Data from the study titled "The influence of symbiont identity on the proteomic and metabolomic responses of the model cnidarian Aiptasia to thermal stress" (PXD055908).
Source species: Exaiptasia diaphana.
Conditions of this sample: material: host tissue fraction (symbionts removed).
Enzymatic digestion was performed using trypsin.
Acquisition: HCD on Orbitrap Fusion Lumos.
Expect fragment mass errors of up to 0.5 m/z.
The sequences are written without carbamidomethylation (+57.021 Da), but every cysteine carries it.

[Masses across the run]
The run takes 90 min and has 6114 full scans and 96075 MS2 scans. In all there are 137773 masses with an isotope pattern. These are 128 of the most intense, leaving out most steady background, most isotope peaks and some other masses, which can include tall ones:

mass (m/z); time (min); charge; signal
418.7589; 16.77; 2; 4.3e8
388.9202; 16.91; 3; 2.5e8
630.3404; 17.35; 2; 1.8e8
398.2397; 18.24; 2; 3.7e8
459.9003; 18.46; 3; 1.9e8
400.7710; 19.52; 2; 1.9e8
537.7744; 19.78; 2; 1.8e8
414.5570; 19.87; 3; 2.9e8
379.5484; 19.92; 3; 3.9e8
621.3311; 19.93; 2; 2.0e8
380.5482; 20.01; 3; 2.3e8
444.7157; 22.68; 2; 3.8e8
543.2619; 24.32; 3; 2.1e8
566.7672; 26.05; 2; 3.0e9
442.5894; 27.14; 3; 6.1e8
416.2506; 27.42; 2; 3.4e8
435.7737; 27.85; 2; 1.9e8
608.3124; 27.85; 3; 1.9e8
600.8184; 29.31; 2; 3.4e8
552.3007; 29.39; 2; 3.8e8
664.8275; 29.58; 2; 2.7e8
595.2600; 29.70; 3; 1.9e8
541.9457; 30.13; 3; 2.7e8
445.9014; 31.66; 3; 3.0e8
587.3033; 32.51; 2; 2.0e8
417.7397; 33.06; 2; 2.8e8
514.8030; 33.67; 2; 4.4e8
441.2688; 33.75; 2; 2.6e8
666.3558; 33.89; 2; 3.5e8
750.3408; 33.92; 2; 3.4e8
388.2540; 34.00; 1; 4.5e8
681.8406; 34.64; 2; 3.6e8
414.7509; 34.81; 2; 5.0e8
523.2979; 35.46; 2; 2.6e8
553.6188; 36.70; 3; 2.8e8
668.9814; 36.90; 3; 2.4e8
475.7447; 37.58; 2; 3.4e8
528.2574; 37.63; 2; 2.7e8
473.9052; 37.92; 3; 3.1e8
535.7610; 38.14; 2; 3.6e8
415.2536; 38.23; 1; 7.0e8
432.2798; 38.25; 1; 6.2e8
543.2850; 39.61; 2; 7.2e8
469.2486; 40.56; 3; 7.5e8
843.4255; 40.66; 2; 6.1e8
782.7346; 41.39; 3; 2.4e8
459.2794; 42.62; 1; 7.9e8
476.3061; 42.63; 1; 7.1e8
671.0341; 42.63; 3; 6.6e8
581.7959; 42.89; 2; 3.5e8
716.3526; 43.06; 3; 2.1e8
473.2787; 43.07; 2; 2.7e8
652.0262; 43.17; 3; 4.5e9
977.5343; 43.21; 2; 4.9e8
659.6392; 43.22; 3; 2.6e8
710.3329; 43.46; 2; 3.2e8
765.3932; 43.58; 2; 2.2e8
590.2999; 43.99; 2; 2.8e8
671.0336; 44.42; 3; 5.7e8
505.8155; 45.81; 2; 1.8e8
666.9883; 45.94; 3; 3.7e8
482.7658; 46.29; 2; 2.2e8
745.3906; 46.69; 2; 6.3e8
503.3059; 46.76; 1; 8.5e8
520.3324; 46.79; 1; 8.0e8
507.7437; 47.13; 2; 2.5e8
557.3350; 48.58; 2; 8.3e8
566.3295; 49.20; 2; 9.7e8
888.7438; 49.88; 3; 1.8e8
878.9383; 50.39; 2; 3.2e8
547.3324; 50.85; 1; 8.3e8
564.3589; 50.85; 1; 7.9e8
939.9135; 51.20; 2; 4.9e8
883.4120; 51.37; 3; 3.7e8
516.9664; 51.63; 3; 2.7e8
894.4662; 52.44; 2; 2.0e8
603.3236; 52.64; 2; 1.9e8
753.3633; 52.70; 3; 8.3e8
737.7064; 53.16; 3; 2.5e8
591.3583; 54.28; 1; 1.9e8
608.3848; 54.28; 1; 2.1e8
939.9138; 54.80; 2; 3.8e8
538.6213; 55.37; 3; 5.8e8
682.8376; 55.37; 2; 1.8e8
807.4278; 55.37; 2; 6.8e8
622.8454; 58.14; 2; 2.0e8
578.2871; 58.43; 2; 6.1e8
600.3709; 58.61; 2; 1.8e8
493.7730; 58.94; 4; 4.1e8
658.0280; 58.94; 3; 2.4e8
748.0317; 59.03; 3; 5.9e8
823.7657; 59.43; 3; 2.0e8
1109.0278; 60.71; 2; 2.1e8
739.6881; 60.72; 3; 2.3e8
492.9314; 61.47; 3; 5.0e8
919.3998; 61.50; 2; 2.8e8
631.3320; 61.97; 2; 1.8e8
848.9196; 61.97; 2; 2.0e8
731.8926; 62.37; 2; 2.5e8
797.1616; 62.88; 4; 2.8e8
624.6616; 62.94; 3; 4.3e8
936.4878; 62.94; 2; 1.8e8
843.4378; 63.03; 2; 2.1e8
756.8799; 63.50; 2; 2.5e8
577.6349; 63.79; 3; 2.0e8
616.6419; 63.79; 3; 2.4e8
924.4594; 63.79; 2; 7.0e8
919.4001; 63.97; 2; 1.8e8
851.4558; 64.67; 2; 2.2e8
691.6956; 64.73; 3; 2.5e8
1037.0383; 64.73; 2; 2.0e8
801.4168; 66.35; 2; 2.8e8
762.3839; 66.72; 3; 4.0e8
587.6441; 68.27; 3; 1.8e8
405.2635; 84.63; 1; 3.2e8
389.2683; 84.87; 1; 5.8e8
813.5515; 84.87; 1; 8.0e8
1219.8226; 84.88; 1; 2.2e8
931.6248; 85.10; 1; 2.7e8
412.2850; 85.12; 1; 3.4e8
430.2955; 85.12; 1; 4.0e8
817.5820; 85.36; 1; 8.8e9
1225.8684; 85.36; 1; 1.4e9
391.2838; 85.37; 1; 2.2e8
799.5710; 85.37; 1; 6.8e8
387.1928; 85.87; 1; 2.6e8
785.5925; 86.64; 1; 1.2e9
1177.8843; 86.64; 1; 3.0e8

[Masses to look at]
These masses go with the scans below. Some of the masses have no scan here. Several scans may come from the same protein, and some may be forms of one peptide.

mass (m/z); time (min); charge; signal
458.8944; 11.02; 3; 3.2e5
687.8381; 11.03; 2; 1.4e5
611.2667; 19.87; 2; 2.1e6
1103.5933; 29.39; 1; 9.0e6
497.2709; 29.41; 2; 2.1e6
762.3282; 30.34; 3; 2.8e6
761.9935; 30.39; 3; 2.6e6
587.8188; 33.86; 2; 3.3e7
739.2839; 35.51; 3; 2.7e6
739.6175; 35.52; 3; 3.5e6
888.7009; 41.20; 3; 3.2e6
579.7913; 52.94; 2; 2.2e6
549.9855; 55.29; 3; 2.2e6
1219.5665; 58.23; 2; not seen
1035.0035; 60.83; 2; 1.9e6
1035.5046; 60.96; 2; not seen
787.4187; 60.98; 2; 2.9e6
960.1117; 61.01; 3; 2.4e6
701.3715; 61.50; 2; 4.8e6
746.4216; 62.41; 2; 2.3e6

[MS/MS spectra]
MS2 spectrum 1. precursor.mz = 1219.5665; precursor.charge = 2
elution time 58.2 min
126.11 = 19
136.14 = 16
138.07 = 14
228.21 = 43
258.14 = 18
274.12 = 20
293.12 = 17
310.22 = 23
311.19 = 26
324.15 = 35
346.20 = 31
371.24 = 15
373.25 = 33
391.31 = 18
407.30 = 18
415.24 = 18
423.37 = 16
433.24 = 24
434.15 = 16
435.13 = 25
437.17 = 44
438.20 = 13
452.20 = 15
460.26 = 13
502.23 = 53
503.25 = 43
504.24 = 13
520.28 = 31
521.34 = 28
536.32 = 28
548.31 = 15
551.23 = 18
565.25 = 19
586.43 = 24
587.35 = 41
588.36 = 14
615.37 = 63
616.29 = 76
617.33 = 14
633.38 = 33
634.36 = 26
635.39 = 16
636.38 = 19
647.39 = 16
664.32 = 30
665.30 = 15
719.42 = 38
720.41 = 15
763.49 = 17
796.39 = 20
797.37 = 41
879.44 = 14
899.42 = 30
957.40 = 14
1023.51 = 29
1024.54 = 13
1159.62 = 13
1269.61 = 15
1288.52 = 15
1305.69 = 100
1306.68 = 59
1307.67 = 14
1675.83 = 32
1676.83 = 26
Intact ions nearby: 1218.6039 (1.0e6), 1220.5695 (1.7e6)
Candidate sequences:
1. VQYCLVPCIPGQGSCPTNPYK (prob. 0.99)
What each peak is: 310.22 -> y2 | 407.30 -> y3 | 521.34 -> y4 | 719.42 -> y6 | 879.44 -> y7 | 1023.51 -> y9 | 1305.69 -> y12 | 1675.83 -> y15 | 228.21 -> b2 | 391.31 -> b3 | 551.23 -> b4 | 664.32 -> b5 | 763.49 -> b6 | 293.12 -> y2-NH3 | 373.25 -> b3-H2O | 647.39 -> b5-NH3 | 1269.61 -> b11-H2O | 636.38 -> a5 | 136.14 -> imm Y | 665.30 -> b5 isotope | 720.41 -> y6 isotope | 1306.68 -> y12 isotope | 1676.83 -> y15 isotope

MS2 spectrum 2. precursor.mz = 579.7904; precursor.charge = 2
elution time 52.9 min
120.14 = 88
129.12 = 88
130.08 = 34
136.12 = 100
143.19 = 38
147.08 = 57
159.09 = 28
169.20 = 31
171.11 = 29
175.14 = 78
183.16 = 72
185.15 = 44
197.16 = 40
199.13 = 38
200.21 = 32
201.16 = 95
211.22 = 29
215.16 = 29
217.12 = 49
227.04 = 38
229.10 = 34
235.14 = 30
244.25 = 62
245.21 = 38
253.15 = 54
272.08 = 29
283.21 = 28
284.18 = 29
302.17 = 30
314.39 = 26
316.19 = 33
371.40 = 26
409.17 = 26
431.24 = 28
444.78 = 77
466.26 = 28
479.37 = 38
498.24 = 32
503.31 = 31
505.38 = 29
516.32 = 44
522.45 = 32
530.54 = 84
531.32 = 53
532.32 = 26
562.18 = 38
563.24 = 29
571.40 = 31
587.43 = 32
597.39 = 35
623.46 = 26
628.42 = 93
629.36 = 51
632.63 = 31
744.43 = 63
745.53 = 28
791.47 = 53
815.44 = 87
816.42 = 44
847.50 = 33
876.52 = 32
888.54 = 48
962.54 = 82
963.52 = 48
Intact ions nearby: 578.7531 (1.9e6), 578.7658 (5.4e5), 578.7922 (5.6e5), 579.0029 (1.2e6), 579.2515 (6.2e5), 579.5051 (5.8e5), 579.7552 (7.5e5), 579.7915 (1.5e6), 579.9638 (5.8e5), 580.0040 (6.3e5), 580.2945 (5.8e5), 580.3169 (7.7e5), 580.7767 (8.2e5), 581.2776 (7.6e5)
Candidate sequences:
1. VPFAFVCYR (prob. 0.99)
What each peak is: 175.14 -> y1 | 498.24 -> y3 | 597.39 -> y4 | 744.43 -> y5 | 815.44 -> y6 | 962.54 -> y7 | 530.54 -> y8^2 | 197.16 -> b2 | 169.20 -> a2 | 316.19 -> a3 | 120.14 -> imm F | 136.12 -> imm Y | 745.53 -> y5 isotope | 816.42 -> y6 isotope | 963.52 -> y7 isotope

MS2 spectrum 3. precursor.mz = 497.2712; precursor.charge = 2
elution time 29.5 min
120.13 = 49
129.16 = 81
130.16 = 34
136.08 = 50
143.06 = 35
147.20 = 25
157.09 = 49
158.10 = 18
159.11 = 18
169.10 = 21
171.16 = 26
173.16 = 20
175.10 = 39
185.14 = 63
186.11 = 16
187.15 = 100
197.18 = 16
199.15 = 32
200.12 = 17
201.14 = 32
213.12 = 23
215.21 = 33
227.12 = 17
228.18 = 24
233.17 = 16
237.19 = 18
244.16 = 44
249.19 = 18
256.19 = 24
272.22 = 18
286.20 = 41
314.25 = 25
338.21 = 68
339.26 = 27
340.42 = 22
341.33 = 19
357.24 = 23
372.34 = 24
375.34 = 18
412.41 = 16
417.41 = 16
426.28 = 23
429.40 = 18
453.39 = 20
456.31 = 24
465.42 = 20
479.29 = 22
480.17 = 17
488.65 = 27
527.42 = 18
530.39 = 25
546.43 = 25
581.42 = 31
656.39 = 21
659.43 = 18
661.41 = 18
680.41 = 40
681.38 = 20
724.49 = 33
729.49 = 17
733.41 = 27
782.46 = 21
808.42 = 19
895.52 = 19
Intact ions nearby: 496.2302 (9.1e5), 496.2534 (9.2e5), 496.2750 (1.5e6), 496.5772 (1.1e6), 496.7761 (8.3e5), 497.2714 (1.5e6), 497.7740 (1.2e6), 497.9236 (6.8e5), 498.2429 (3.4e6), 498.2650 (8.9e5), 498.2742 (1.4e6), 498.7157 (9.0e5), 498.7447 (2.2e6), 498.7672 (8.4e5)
Candidate sequences:
1. [Acetyl]-TGIVKDYR (prob. 0.85)
What each peak is: 175.10 -> y1 | 338.21 -> y2 | 453.39 -> y3 | 581.42 -> y4 | 680.41 -> y5 | 201.14 -> b2 | 314.25 -> b3 | 656.39 -> b6 | 157.09 -> y1-H2O | 173.16 -> a2 | 286.20 -> a3 | 136.08 -> imm Y | 681.38 -> y5 isotope

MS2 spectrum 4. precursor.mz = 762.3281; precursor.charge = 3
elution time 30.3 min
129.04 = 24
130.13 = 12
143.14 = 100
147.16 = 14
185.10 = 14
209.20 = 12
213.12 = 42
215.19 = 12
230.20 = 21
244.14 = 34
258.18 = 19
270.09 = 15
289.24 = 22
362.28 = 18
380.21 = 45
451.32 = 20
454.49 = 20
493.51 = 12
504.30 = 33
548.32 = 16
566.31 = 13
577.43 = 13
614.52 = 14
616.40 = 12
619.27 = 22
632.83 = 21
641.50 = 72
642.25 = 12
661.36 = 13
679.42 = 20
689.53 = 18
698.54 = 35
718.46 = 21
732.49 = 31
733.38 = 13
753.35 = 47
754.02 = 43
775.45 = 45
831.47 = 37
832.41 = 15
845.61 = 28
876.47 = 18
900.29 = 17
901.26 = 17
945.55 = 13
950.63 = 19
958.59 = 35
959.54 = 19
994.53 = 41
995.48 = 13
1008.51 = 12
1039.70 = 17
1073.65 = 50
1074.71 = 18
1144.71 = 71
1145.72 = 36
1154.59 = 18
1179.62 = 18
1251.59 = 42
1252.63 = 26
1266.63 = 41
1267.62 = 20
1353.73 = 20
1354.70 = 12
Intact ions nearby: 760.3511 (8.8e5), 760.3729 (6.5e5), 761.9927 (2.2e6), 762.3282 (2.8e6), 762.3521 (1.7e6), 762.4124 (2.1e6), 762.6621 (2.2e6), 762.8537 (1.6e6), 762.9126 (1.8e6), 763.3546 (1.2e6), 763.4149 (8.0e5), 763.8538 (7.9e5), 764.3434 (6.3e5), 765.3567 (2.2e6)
Candidate sequences:
1. DGPDTCVCKPDYTGPQCSVK with an M+1 precursor (prob. 0.90)
What each peak is: 147.16 -> y1 | 718.46 -> y6 | 775.45 -> y7 | 876.47 -> y8 | 1039.70 -> y9 | 1154.59 -> y10 | 1251.59 -> y11 | 900.29 -> y15^2 | 950.63 -> y16^2 | 270.09 -> b3 | 129.04 -> y1-H2O | 614.52 -> b11-H2O^2 | 1252.63 -> y11 isotope

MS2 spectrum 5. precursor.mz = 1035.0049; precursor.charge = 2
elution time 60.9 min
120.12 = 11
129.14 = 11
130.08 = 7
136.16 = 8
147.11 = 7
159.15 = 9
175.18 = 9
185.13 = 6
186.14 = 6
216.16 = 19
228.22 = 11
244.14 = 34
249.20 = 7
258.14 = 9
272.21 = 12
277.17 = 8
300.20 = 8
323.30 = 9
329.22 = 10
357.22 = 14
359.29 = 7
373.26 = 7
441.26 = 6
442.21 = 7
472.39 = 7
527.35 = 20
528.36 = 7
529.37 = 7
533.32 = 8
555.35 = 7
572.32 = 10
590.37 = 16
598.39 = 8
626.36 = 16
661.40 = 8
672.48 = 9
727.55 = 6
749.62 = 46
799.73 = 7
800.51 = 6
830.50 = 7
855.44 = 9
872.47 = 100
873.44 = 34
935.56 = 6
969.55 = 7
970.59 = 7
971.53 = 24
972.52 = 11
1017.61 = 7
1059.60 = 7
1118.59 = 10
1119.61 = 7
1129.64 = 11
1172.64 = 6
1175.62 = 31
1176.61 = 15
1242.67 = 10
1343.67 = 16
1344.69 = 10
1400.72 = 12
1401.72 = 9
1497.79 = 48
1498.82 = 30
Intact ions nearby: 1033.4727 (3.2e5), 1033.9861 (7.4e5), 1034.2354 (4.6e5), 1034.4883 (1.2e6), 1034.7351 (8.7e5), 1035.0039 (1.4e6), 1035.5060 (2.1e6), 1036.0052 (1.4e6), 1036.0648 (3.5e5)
Candidate sequences:
1. GWLNTPGPAGFVPNAGPCTR (prob. 0.99)
What each peak is: 175.18 -> y1 | 533.32 -> y4 | 590.37 -> y5 | 661.40 -> y6 | 872.47 -> y8 | 971.53 -> y9 | 1118.59 -> y10 | 1175.62 -> y11 | 1343.67 -> y13 | 672.48 -> y13^2 | 1400.72 -> y14 | 1497.79 -> y15 | 749.62 -> y15^2 | 244.14 -> b2 | 357.22 -> b3 | 572.32 -> b5 | 258.14 -> y2-H2O | 855.44 -> y8-NH3 | 555.35 -> b5-NH3 | 216.16 -> a2 | 329.22 -> a3 | 120.12 -> imm F | 159.15 -> imm W | 873.44 -> y8 isotope | 972.52 -> y9 isotope | 1119.61 -> y10 isotope | 1176.61 -> y11 isotope | 1344.69 -> y13 isotope | 1401.72 -> y14 isotope | 1498.82 -> y15 isotope

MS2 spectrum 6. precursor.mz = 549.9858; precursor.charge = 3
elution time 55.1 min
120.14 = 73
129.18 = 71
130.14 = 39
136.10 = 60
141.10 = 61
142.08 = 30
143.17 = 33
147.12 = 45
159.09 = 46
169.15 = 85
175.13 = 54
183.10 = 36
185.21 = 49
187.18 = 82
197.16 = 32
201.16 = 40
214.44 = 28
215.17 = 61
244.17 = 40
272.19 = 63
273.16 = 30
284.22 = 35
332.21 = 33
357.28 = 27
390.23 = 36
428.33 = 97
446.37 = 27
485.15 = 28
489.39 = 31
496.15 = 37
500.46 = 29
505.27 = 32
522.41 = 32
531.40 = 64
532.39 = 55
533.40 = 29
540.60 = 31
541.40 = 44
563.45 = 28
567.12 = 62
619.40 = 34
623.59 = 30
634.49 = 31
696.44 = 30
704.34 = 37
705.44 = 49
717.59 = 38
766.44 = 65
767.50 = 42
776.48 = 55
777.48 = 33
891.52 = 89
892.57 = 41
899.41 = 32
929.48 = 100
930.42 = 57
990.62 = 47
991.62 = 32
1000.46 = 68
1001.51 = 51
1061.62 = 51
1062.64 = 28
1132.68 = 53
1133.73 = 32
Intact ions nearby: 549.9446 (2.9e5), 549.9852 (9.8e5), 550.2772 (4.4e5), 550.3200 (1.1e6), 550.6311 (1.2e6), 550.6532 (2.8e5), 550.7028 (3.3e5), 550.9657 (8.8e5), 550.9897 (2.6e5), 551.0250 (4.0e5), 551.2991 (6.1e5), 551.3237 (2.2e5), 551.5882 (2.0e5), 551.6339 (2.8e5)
Candidate sequences:
1. LTSTIAAVDAAAFLKR (prob. 0.99)
What each peak is: 175.13 -> y1 | 563.45 -> y4 | 634.49 -> y5 | 705.44 -> y6 | 776.48 -> y7 | 891.52 -> y8 | 446.37 -> y8^2 | 990.62 -> y9 | 496.15 -> y9^2 | 1061.62 -> y10 | 531.40 -> y10^2 | 1132.68 -> y11 | 567.12 -> y11^2 | 623.59 -> y12^2 | 717.59 -> y14^2 | 215.17 -> b2 | 197.16 -> b2-H2O | 284.22 -> b3-H2O | 187.18 -> a2 | 120.14 -> imm F | 777.48 -> y7 isotope | 892.57 -> y8 isotope | 991.62 -> y9 isotope | 1062.64 -> y10 isotope | 1133.73 -> y11 isotope

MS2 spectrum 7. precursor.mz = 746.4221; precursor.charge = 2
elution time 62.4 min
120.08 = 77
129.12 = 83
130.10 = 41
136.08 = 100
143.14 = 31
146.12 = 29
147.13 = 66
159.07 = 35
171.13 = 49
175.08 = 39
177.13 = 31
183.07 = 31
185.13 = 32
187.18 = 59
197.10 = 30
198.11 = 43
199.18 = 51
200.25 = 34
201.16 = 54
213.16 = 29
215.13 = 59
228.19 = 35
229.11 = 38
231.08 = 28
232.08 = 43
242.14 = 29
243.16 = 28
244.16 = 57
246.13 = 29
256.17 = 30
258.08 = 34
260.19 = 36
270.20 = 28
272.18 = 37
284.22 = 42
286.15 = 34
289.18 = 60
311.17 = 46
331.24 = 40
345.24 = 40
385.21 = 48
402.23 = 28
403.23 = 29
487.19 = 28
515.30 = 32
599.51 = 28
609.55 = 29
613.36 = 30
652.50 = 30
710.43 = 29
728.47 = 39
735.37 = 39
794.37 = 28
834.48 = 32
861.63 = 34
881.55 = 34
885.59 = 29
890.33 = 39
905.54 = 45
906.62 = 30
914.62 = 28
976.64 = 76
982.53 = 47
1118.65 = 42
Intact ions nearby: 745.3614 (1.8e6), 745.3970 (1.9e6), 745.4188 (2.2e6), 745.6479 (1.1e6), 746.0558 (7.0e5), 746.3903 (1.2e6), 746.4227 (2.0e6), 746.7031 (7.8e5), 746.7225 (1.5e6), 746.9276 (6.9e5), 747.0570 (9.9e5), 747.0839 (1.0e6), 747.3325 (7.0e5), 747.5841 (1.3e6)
Compared with scan 6, this peptide measures about 156.11 Da lighter. Shared peaks include that scan's b2. Moved by the same mass: that scan's y8 to 735.37 (y7 here), y9 to 834.48 (y8 here), y10 to 905.54 (y9 here), y11 to 976.64 (y10 here).
Candidate sequences:
1. LTSTIAAVDAAAFLK (prob. 0.99)
What each peak is: 147.13 -> y1 | 260.19 -> y2 | 735.37 -> y7 | 834.48 -> y8 | 905.54 -> y9 | 976.64 -> y10 | 215.13 -> b2 | 403.23 -> b4 | 129.12 -> y1-H2O | 242.14 -> y2-H2O | 197.10 -> b2-H2O | 284.22 -> b3-H2O | 385.21 -> b4-H2O | 187.18 -> a2 | 120.08 -> imm F | 906.62 -> y9 isotope

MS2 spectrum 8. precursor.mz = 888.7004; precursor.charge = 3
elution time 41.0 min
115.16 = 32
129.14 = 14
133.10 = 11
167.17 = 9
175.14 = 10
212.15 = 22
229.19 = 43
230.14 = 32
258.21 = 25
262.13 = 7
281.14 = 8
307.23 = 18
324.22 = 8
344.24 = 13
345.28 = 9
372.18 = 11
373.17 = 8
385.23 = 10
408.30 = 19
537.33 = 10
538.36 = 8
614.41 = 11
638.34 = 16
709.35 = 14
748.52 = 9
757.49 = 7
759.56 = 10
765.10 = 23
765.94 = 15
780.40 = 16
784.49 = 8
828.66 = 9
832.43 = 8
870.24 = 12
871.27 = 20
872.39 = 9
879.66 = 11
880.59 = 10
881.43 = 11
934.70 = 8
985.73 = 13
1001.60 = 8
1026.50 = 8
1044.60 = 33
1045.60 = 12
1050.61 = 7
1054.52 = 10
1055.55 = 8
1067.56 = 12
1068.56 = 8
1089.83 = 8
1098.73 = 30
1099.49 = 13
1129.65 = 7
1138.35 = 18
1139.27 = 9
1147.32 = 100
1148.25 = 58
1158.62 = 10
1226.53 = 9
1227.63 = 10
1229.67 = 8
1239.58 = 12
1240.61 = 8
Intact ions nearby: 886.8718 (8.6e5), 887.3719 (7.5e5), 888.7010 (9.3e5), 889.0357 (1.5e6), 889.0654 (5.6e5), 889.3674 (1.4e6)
Candidate sequences:
1. GGPCPPETQCFGHGDWTAATETCK (prob. 0.99)
What each peak is: 307.23 -> y2 | 408.30 -> y3 | 537.33 -> y4 | 638.34 -> y5 | 709.35 -> y6 | 780.40 -> y7 | 881.43 -> y8 | 1067.56 -> y9 | 1239.58 -> y11 | 871.27 -> y15^2 | 985.73 -> y17^2 | 1098.73 -> y19^2 | 1147.32 -> y20^2 | 765.10 -> y20^3 | 115.16 -> b2 | 212.15 -> b3 | 372.18 -> b4 | 129.14 -> y1-H2O | 344.24 -> a4 | 1068.56 -> y9 isotope | 1240.61 -> y11 isotope

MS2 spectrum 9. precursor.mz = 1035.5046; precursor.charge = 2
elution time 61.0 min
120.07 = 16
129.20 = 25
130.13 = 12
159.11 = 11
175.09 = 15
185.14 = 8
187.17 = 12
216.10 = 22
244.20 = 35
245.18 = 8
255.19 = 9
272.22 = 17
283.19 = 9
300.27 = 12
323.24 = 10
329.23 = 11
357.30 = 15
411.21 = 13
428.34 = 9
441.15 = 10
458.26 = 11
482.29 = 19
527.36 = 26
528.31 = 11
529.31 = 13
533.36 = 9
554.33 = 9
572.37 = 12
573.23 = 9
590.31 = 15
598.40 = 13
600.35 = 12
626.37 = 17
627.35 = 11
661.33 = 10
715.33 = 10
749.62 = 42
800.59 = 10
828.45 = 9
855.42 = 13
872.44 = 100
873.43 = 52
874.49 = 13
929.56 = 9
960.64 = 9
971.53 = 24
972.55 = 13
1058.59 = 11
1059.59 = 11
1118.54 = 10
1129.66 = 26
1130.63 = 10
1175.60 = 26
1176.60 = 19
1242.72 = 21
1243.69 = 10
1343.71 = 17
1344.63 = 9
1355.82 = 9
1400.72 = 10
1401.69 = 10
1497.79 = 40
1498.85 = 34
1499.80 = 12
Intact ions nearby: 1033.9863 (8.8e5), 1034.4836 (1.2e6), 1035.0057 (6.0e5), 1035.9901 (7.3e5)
Candidate sequences:
1. GWLNTPGPAGFVPNAGPCTR with an M+1 precursor (prob. 0.98)
What each peak is: 175.09 -> y1 | 533.36 -> y4 | 590.31 -> y5 | 661.33 -> y6 | 872.44 -> y8 | 971.53 -> y9 | 1118.54 -> y10 | 1175.60 -> y11 | 1343.71 -> y13 | 1400.72 -> y14 | 1497.79 -> y15 | 749.62 -> y15^2 | 244.20 -> b2 | 357.30 -> b3 | 572.37 -> b5 | 855.42 -> y8-NH3 | 554.33 -> b5-H2O | 216.10 -> a2 | 329.23 -> a3 | 120.07 -> imm F | 159.11 -> imm W | 873.43 -> y8 isotope | 972.55 -> y9 isotope | 1176.60 -> y11 isotope | 1344.63 -> y13 isotope | 1401.69 -> y14 isotope | 1498.85 -> y15 isotope

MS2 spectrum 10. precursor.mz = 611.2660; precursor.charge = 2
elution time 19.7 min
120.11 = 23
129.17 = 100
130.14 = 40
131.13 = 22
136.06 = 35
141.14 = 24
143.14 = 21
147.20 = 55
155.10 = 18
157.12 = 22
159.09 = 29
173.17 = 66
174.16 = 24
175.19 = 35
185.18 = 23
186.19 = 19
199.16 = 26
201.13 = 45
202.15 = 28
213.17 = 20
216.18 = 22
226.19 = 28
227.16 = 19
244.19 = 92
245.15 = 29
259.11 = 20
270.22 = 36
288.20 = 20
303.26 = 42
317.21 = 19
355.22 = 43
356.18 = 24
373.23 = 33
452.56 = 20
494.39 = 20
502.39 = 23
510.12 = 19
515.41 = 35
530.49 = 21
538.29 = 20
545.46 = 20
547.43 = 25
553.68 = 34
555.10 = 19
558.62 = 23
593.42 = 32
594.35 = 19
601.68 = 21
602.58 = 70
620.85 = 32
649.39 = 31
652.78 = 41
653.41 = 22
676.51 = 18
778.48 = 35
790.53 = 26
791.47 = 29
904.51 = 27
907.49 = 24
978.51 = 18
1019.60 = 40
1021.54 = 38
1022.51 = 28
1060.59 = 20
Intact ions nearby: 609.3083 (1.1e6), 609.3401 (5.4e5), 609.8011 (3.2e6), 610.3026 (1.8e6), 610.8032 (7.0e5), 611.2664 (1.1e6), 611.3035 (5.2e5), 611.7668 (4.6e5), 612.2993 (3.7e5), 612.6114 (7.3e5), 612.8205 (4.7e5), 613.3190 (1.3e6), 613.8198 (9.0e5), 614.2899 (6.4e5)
Candidate sequences:
1. AENEEFEEPK (prob. 0.99)
What each peak is: 147.20 -> y1 | 244.19 -> y2 | 373.23 -> y3 | 502.39 -> y4 | 649.39 -> y5 | 778.48 -> y6 | 907.49 -> y7 | 1021.54 -> y8 | 201.13 -> b2 | 978.51 -> b8 | 129.17 -> y1-H2O | 226.19 -> y2-H2O | 173.17 -> a2 | 602.58 -> prec-H2O^2 | 120.11 -> imm F | 1022.51 -> y8 isotope

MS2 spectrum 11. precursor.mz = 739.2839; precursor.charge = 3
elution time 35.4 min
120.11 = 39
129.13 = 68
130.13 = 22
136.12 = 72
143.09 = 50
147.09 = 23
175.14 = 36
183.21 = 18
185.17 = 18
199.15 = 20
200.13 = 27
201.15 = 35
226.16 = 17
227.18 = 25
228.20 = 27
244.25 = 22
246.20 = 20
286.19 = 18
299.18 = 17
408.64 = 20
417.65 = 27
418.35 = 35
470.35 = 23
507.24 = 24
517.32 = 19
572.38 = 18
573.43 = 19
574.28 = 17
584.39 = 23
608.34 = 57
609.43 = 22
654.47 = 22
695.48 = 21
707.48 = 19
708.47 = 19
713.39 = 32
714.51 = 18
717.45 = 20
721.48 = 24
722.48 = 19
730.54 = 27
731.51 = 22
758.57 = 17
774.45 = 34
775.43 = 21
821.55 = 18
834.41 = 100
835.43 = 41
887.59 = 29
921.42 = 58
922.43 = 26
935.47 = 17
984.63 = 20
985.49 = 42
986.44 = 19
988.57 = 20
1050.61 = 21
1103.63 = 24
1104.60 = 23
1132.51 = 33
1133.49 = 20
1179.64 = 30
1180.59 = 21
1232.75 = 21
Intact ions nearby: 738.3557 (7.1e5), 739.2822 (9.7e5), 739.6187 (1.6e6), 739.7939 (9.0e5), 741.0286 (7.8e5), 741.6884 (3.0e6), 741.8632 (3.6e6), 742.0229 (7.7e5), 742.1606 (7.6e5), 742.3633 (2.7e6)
Candidate sequences:
1. KCECYEDFYSPETGCDR (prob. 0.98)
What each peak is: 175.14 -> y1 | 507.24 -> y4 | 608.34 -> y5 | 834.41 -> y7 | 921.42 -> y8 | 418.35 -> b3 | 985.49 -> b7 | 1132.51 -> b8 | 713.39 -> a5 | 120.11 -> imm F | 136.12 -> imm Y | 609.43 -> y5 isotope | 835.43 -> y7 isotope | 922.43 -> y8 isotope | 986.44 -> b7 isotope | 1133.49 -> b8 isotope

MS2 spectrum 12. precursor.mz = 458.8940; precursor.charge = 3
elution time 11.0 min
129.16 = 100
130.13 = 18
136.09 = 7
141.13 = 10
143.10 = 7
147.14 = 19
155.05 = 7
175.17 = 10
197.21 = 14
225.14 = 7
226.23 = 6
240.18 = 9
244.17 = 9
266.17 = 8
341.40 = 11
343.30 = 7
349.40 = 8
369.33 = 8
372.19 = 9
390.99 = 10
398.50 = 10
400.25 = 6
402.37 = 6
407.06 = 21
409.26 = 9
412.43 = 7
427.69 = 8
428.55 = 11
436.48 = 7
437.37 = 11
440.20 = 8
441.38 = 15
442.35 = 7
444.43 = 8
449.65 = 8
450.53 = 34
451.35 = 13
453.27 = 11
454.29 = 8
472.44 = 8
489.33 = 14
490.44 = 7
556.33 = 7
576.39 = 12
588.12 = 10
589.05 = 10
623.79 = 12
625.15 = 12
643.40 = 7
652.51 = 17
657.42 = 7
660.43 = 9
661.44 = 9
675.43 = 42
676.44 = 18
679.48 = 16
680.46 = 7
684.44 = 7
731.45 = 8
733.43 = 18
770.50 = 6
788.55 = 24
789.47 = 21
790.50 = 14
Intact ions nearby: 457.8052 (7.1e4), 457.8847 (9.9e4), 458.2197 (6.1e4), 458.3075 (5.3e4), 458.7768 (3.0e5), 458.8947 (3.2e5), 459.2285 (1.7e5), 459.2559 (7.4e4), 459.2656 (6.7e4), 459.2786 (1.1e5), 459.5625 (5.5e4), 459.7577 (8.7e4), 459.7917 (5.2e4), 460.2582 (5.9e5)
Candidate sequences:
1. AGACAHQPQIGHK (prob. 0.99)
What each peak is: 147.14 -> y1 | 341.40 -> y3 | 679.48 -> y6 | 623.79 -> y11^2 | 652.51 -> y12^2 | 129.16 -> b2 | 266.17 -> y2-H2O | 437.37 -> y4-NH3 | 453.27 -> prec-H2O^3 | 680.46 -> y6 isotope

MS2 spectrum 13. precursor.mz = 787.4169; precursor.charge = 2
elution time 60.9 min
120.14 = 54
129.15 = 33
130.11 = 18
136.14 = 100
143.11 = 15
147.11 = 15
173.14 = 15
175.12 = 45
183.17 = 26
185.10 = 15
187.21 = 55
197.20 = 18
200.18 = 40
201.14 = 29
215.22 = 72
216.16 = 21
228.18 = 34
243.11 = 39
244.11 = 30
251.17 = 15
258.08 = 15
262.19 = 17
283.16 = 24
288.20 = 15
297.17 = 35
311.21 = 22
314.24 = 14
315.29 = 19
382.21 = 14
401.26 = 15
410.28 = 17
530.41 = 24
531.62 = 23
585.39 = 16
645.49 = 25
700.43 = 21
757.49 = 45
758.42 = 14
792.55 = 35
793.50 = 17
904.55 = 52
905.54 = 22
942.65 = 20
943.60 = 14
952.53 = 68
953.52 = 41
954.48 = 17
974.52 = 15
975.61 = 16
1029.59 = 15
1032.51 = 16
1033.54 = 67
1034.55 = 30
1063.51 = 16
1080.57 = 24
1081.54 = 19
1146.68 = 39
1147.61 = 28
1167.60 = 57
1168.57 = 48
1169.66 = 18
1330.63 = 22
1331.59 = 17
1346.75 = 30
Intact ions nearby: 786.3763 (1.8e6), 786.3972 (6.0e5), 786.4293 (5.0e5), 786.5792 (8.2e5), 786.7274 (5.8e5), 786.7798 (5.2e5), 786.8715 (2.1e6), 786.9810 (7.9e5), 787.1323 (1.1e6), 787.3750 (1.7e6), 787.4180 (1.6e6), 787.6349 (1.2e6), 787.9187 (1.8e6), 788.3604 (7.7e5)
Candidate sequences:
1. NISLLEFGGGPNISR (prob. 0.99)
What each peak is: 175.12 -> y1 | 262.19 -> y2 | 700.43 -> y7 | 757.49 -> y8 | 904.55 -> y9 | 1033.54 -> y10 | 1146.68 -> y11 | 1346.75 -> y13 | 228.18 -> b2 | 315.29 -> b3 | 297.17 -> b3-H2O | 410.28 -> b4-H2O | 200.18 -> a2 | 120.14 -> imm F | 758.42 -> y8 isotope | 905.54 -> y9 isotope | 1034.55 -> y10 isotope | 1147.61 -> y11 isotope

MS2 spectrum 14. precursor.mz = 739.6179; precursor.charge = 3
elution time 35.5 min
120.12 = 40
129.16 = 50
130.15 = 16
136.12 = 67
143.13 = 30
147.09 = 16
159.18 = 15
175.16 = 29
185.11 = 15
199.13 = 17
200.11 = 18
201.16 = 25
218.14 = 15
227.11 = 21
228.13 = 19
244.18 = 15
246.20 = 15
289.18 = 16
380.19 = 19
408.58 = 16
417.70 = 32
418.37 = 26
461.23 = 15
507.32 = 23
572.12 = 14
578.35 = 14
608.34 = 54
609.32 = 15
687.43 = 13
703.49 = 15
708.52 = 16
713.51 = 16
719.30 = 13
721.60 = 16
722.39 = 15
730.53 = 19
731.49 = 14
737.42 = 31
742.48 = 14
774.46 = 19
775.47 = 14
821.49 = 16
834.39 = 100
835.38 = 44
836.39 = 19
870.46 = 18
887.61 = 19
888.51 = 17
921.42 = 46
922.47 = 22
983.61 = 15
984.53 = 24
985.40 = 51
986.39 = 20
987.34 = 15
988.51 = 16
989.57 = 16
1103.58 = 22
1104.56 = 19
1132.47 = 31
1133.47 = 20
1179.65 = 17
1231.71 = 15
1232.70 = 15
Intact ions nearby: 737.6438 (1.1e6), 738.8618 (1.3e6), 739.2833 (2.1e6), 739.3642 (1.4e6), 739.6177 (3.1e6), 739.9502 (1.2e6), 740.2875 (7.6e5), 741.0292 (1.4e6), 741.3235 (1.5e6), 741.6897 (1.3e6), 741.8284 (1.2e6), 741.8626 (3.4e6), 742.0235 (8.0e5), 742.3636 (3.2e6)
Candidate sequences:
1. KCECYEDFYSPETGCDR with an M+1 precursor (prob. 0.99)
What each peak is: 175.16 -> y1 | 507.32 -> y4 | 608.34 -> y5 | 737.42 -> y6 | 834.39 -> y7 | 417.70 -> y7^2 | 921.42 -> y8 | 461.23 -> y8^2 | 1231.71 -> y10 | 289.18 -> b2 | 578.35 -> b4 | 870.46 -> b6 | 985.40 -> b7 | 1132.47 -> b8 | 719.30 -> y6-H2O | 120.12 -> imm F | 136.12 -> imm Y | 609.32 -> y5 isotope | 835.38 -> y7 isotope | 922.47 -> y8 isotope | 986.39 -> b7 isotope | 1133.47 -> b8 isotope | 1232.70 -> y10 isotope

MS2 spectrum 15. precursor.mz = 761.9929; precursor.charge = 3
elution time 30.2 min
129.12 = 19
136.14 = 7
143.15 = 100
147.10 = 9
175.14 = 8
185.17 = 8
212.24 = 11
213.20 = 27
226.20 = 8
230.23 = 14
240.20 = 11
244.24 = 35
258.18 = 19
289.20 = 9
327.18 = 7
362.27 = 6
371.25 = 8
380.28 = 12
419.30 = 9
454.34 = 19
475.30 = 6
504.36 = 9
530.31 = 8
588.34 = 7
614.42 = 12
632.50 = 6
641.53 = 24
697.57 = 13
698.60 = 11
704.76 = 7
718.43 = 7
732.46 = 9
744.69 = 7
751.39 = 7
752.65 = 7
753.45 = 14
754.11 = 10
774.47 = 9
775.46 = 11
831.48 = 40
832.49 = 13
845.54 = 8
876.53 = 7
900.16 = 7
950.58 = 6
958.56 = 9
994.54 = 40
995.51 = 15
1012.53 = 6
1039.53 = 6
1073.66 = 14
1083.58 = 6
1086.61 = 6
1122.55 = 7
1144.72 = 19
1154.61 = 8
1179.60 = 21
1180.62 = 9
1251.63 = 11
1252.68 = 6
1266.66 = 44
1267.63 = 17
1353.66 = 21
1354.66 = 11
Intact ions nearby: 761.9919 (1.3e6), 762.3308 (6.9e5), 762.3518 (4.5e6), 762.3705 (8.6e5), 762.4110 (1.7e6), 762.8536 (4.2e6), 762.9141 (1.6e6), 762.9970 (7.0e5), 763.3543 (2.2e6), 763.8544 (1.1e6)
Candidate sequences:
1. DGPDTCVCKPDYTGPQCSVK (prob. 0.90)
What each peak is: 147.10 -> y1 | 718.43 -> y6 | 775.46 -> y7 | 876.53 -> y8 | 1039.53 -> y9 | 1154.61 -> y10 | 1251.63 -> y11 | 900.16 -> y15^2 | 950.58 -> y16^2 | 129.12 -> y1-H2O | 475.30 -> y4-H2O | 614.42 -> b11-H2O^2 | 136.14 -> imm Y | 1252.68 -> y11 isotope

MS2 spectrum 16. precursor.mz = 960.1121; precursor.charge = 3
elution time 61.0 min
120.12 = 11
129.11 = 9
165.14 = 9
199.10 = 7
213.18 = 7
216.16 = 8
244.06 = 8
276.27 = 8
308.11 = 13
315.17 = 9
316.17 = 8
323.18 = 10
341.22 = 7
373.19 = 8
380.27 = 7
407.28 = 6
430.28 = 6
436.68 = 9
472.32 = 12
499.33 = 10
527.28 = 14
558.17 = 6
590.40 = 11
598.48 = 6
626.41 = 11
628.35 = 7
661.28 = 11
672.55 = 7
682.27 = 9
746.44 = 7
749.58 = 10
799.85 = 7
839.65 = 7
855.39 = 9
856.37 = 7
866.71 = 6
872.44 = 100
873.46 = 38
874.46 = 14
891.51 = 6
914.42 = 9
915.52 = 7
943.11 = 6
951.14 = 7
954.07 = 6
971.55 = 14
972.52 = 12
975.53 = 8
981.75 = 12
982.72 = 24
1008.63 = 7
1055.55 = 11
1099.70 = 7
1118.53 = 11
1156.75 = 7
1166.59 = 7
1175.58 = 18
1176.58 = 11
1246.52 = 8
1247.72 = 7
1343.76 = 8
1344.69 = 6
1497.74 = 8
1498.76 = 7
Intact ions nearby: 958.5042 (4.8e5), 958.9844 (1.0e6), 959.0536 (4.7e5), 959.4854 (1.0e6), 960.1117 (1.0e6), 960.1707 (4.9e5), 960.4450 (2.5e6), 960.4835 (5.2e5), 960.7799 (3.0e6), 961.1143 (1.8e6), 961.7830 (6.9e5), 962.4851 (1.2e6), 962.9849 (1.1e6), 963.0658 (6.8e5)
Compared with scan 5, the neutral mass is about 809.32 Da heavier. Recurring here: that scan's y6, y8, y9, y10, y11, y13^2, y15 and y15^2. Shifted by that mass: scan 5's b3 to 1166.59 (b9 here).
Candidate sequences:
1. FCVCDKGWLNTPGPAGFVPNAGPCTR (prob. 0.98)
What each peak is: 276.27 -> y2 | 590.40 -> y5 | 661.28 -> y6 | 872.44 -> y8 | 436.68 -> y8^2 | 971.55 -> y9 | 1118.53 -> y10 | 1175.58 -> y11 | 1246.52 -> y12 | 672.55 -> y13^2 | 1497.74 -> y15 | 749.58 -> y15^2 | 799.85 -> y16^2 | 1156.75 -> y22^2 | 308.11 -> b2 | 407.28 -> b3 | 682.27 -> b5 | 527.28 -> b8^2 | 1166.59 -> b9 | 855.39 -> y8-NH3 | 1343.76 -> y13 or b25-H2O^2 | 120.12 -> imm F | 873.46 -> y8 isotope | 1176.58 -> y11 isotope | 1247.72 -> y12 isotope | 1498.76 -> y15 isotope

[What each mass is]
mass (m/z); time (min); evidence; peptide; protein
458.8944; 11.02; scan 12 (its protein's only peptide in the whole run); AGACAHQPQIGHK; Prokineticin domain-containing protein (A0A913XK20) (rests on one peptide)
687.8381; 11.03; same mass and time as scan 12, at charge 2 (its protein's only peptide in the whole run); AGACAHQPQIGHK; Prokineticin domain-containing protein (A0A913XK20) (rests on one peptide)
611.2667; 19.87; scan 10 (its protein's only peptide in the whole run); AENEEFEEPK; Death-associated protein 1 (A0A913XNG4) (rests on one peptide)
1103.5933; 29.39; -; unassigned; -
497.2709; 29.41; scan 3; [Acetyl]-TGIVKDYR; Uncharacterized protein (A0A913WSY8)
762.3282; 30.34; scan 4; DGPDTCVCKPDYTGPQCSVK with an M+1 precursor; EGF-like domain-containing protein (A0A913XYS0)
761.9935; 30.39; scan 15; DGPDTCVCKPDYTGPQCSVK; EGF-like domain-containing protein (A0A913XYS0)
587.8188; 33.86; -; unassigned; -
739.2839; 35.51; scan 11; KCECYEDFYSPETGCDR; EGF-like domain-containing protein (A0A913XYS0)
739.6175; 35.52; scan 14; KCECYEDFYSPETGCDR with an M+1 precursor; EGF-like domain-containing protein (A0A913XYS0)
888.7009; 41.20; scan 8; GGPCPPETQCFGHGDWTAATETCK; EGF-like domain-containing protein (A0A913XYS0)
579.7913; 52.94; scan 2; VPFAFVCYR; Uncharacterized protein (A0A913XL69)
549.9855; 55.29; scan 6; LTSTIAAVDAAAFLKR; Epidermal growth factor receptor substrate 15-like 1 (A0A913WY62)
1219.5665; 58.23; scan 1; VQYCLVPCIPGQGSCPTNPYK; EGF-like domain-containing protein (A0A913XYS0)
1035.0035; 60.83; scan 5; GWLNTPGPAGFVPNAGPCTR; EGF-like domain-containing protein (A0A913XYS0)
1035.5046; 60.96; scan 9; GWLNTPGPAGFVPNAGPCTR with an M+1 precursor; EGF-like domain-containing protein (A0A913XYS0)
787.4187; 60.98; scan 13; NISLLEFGGGPNISR; Uncharacterized protein (A0A913WSY8)
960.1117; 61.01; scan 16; FCVCDKGWLNTPGPAGFVPNAGPCTR; EGF-like domain-containing protein (A0A913XYS0)
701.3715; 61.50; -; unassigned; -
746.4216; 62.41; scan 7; LTSTIAAVDAAAFLK; Epidermal growth factor receptor substrate 15-like 1 (A0A913WY62)

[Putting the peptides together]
- Scans 1, 4, 5, 8, 9, 11, 14, 15 and 16: 6 peptides of EGF-like domain-containing protein (A0A913XYS0). These scans cover residues 20-43, 157-173, 257-276 and 294-340 of its 622 residues.
- Scans 3 and 13: 2 peptides of Uncharacterized protein (A0A913WSY8). These scans cover residues 2-9 and 47-61 of its 256 residues.
- Scans 6 and 7: 2 peptides of Epidermal growth factor receptor substrate 15-like 1 (A0A913WY62). These scans cover residues 32-47 of its 775 residues.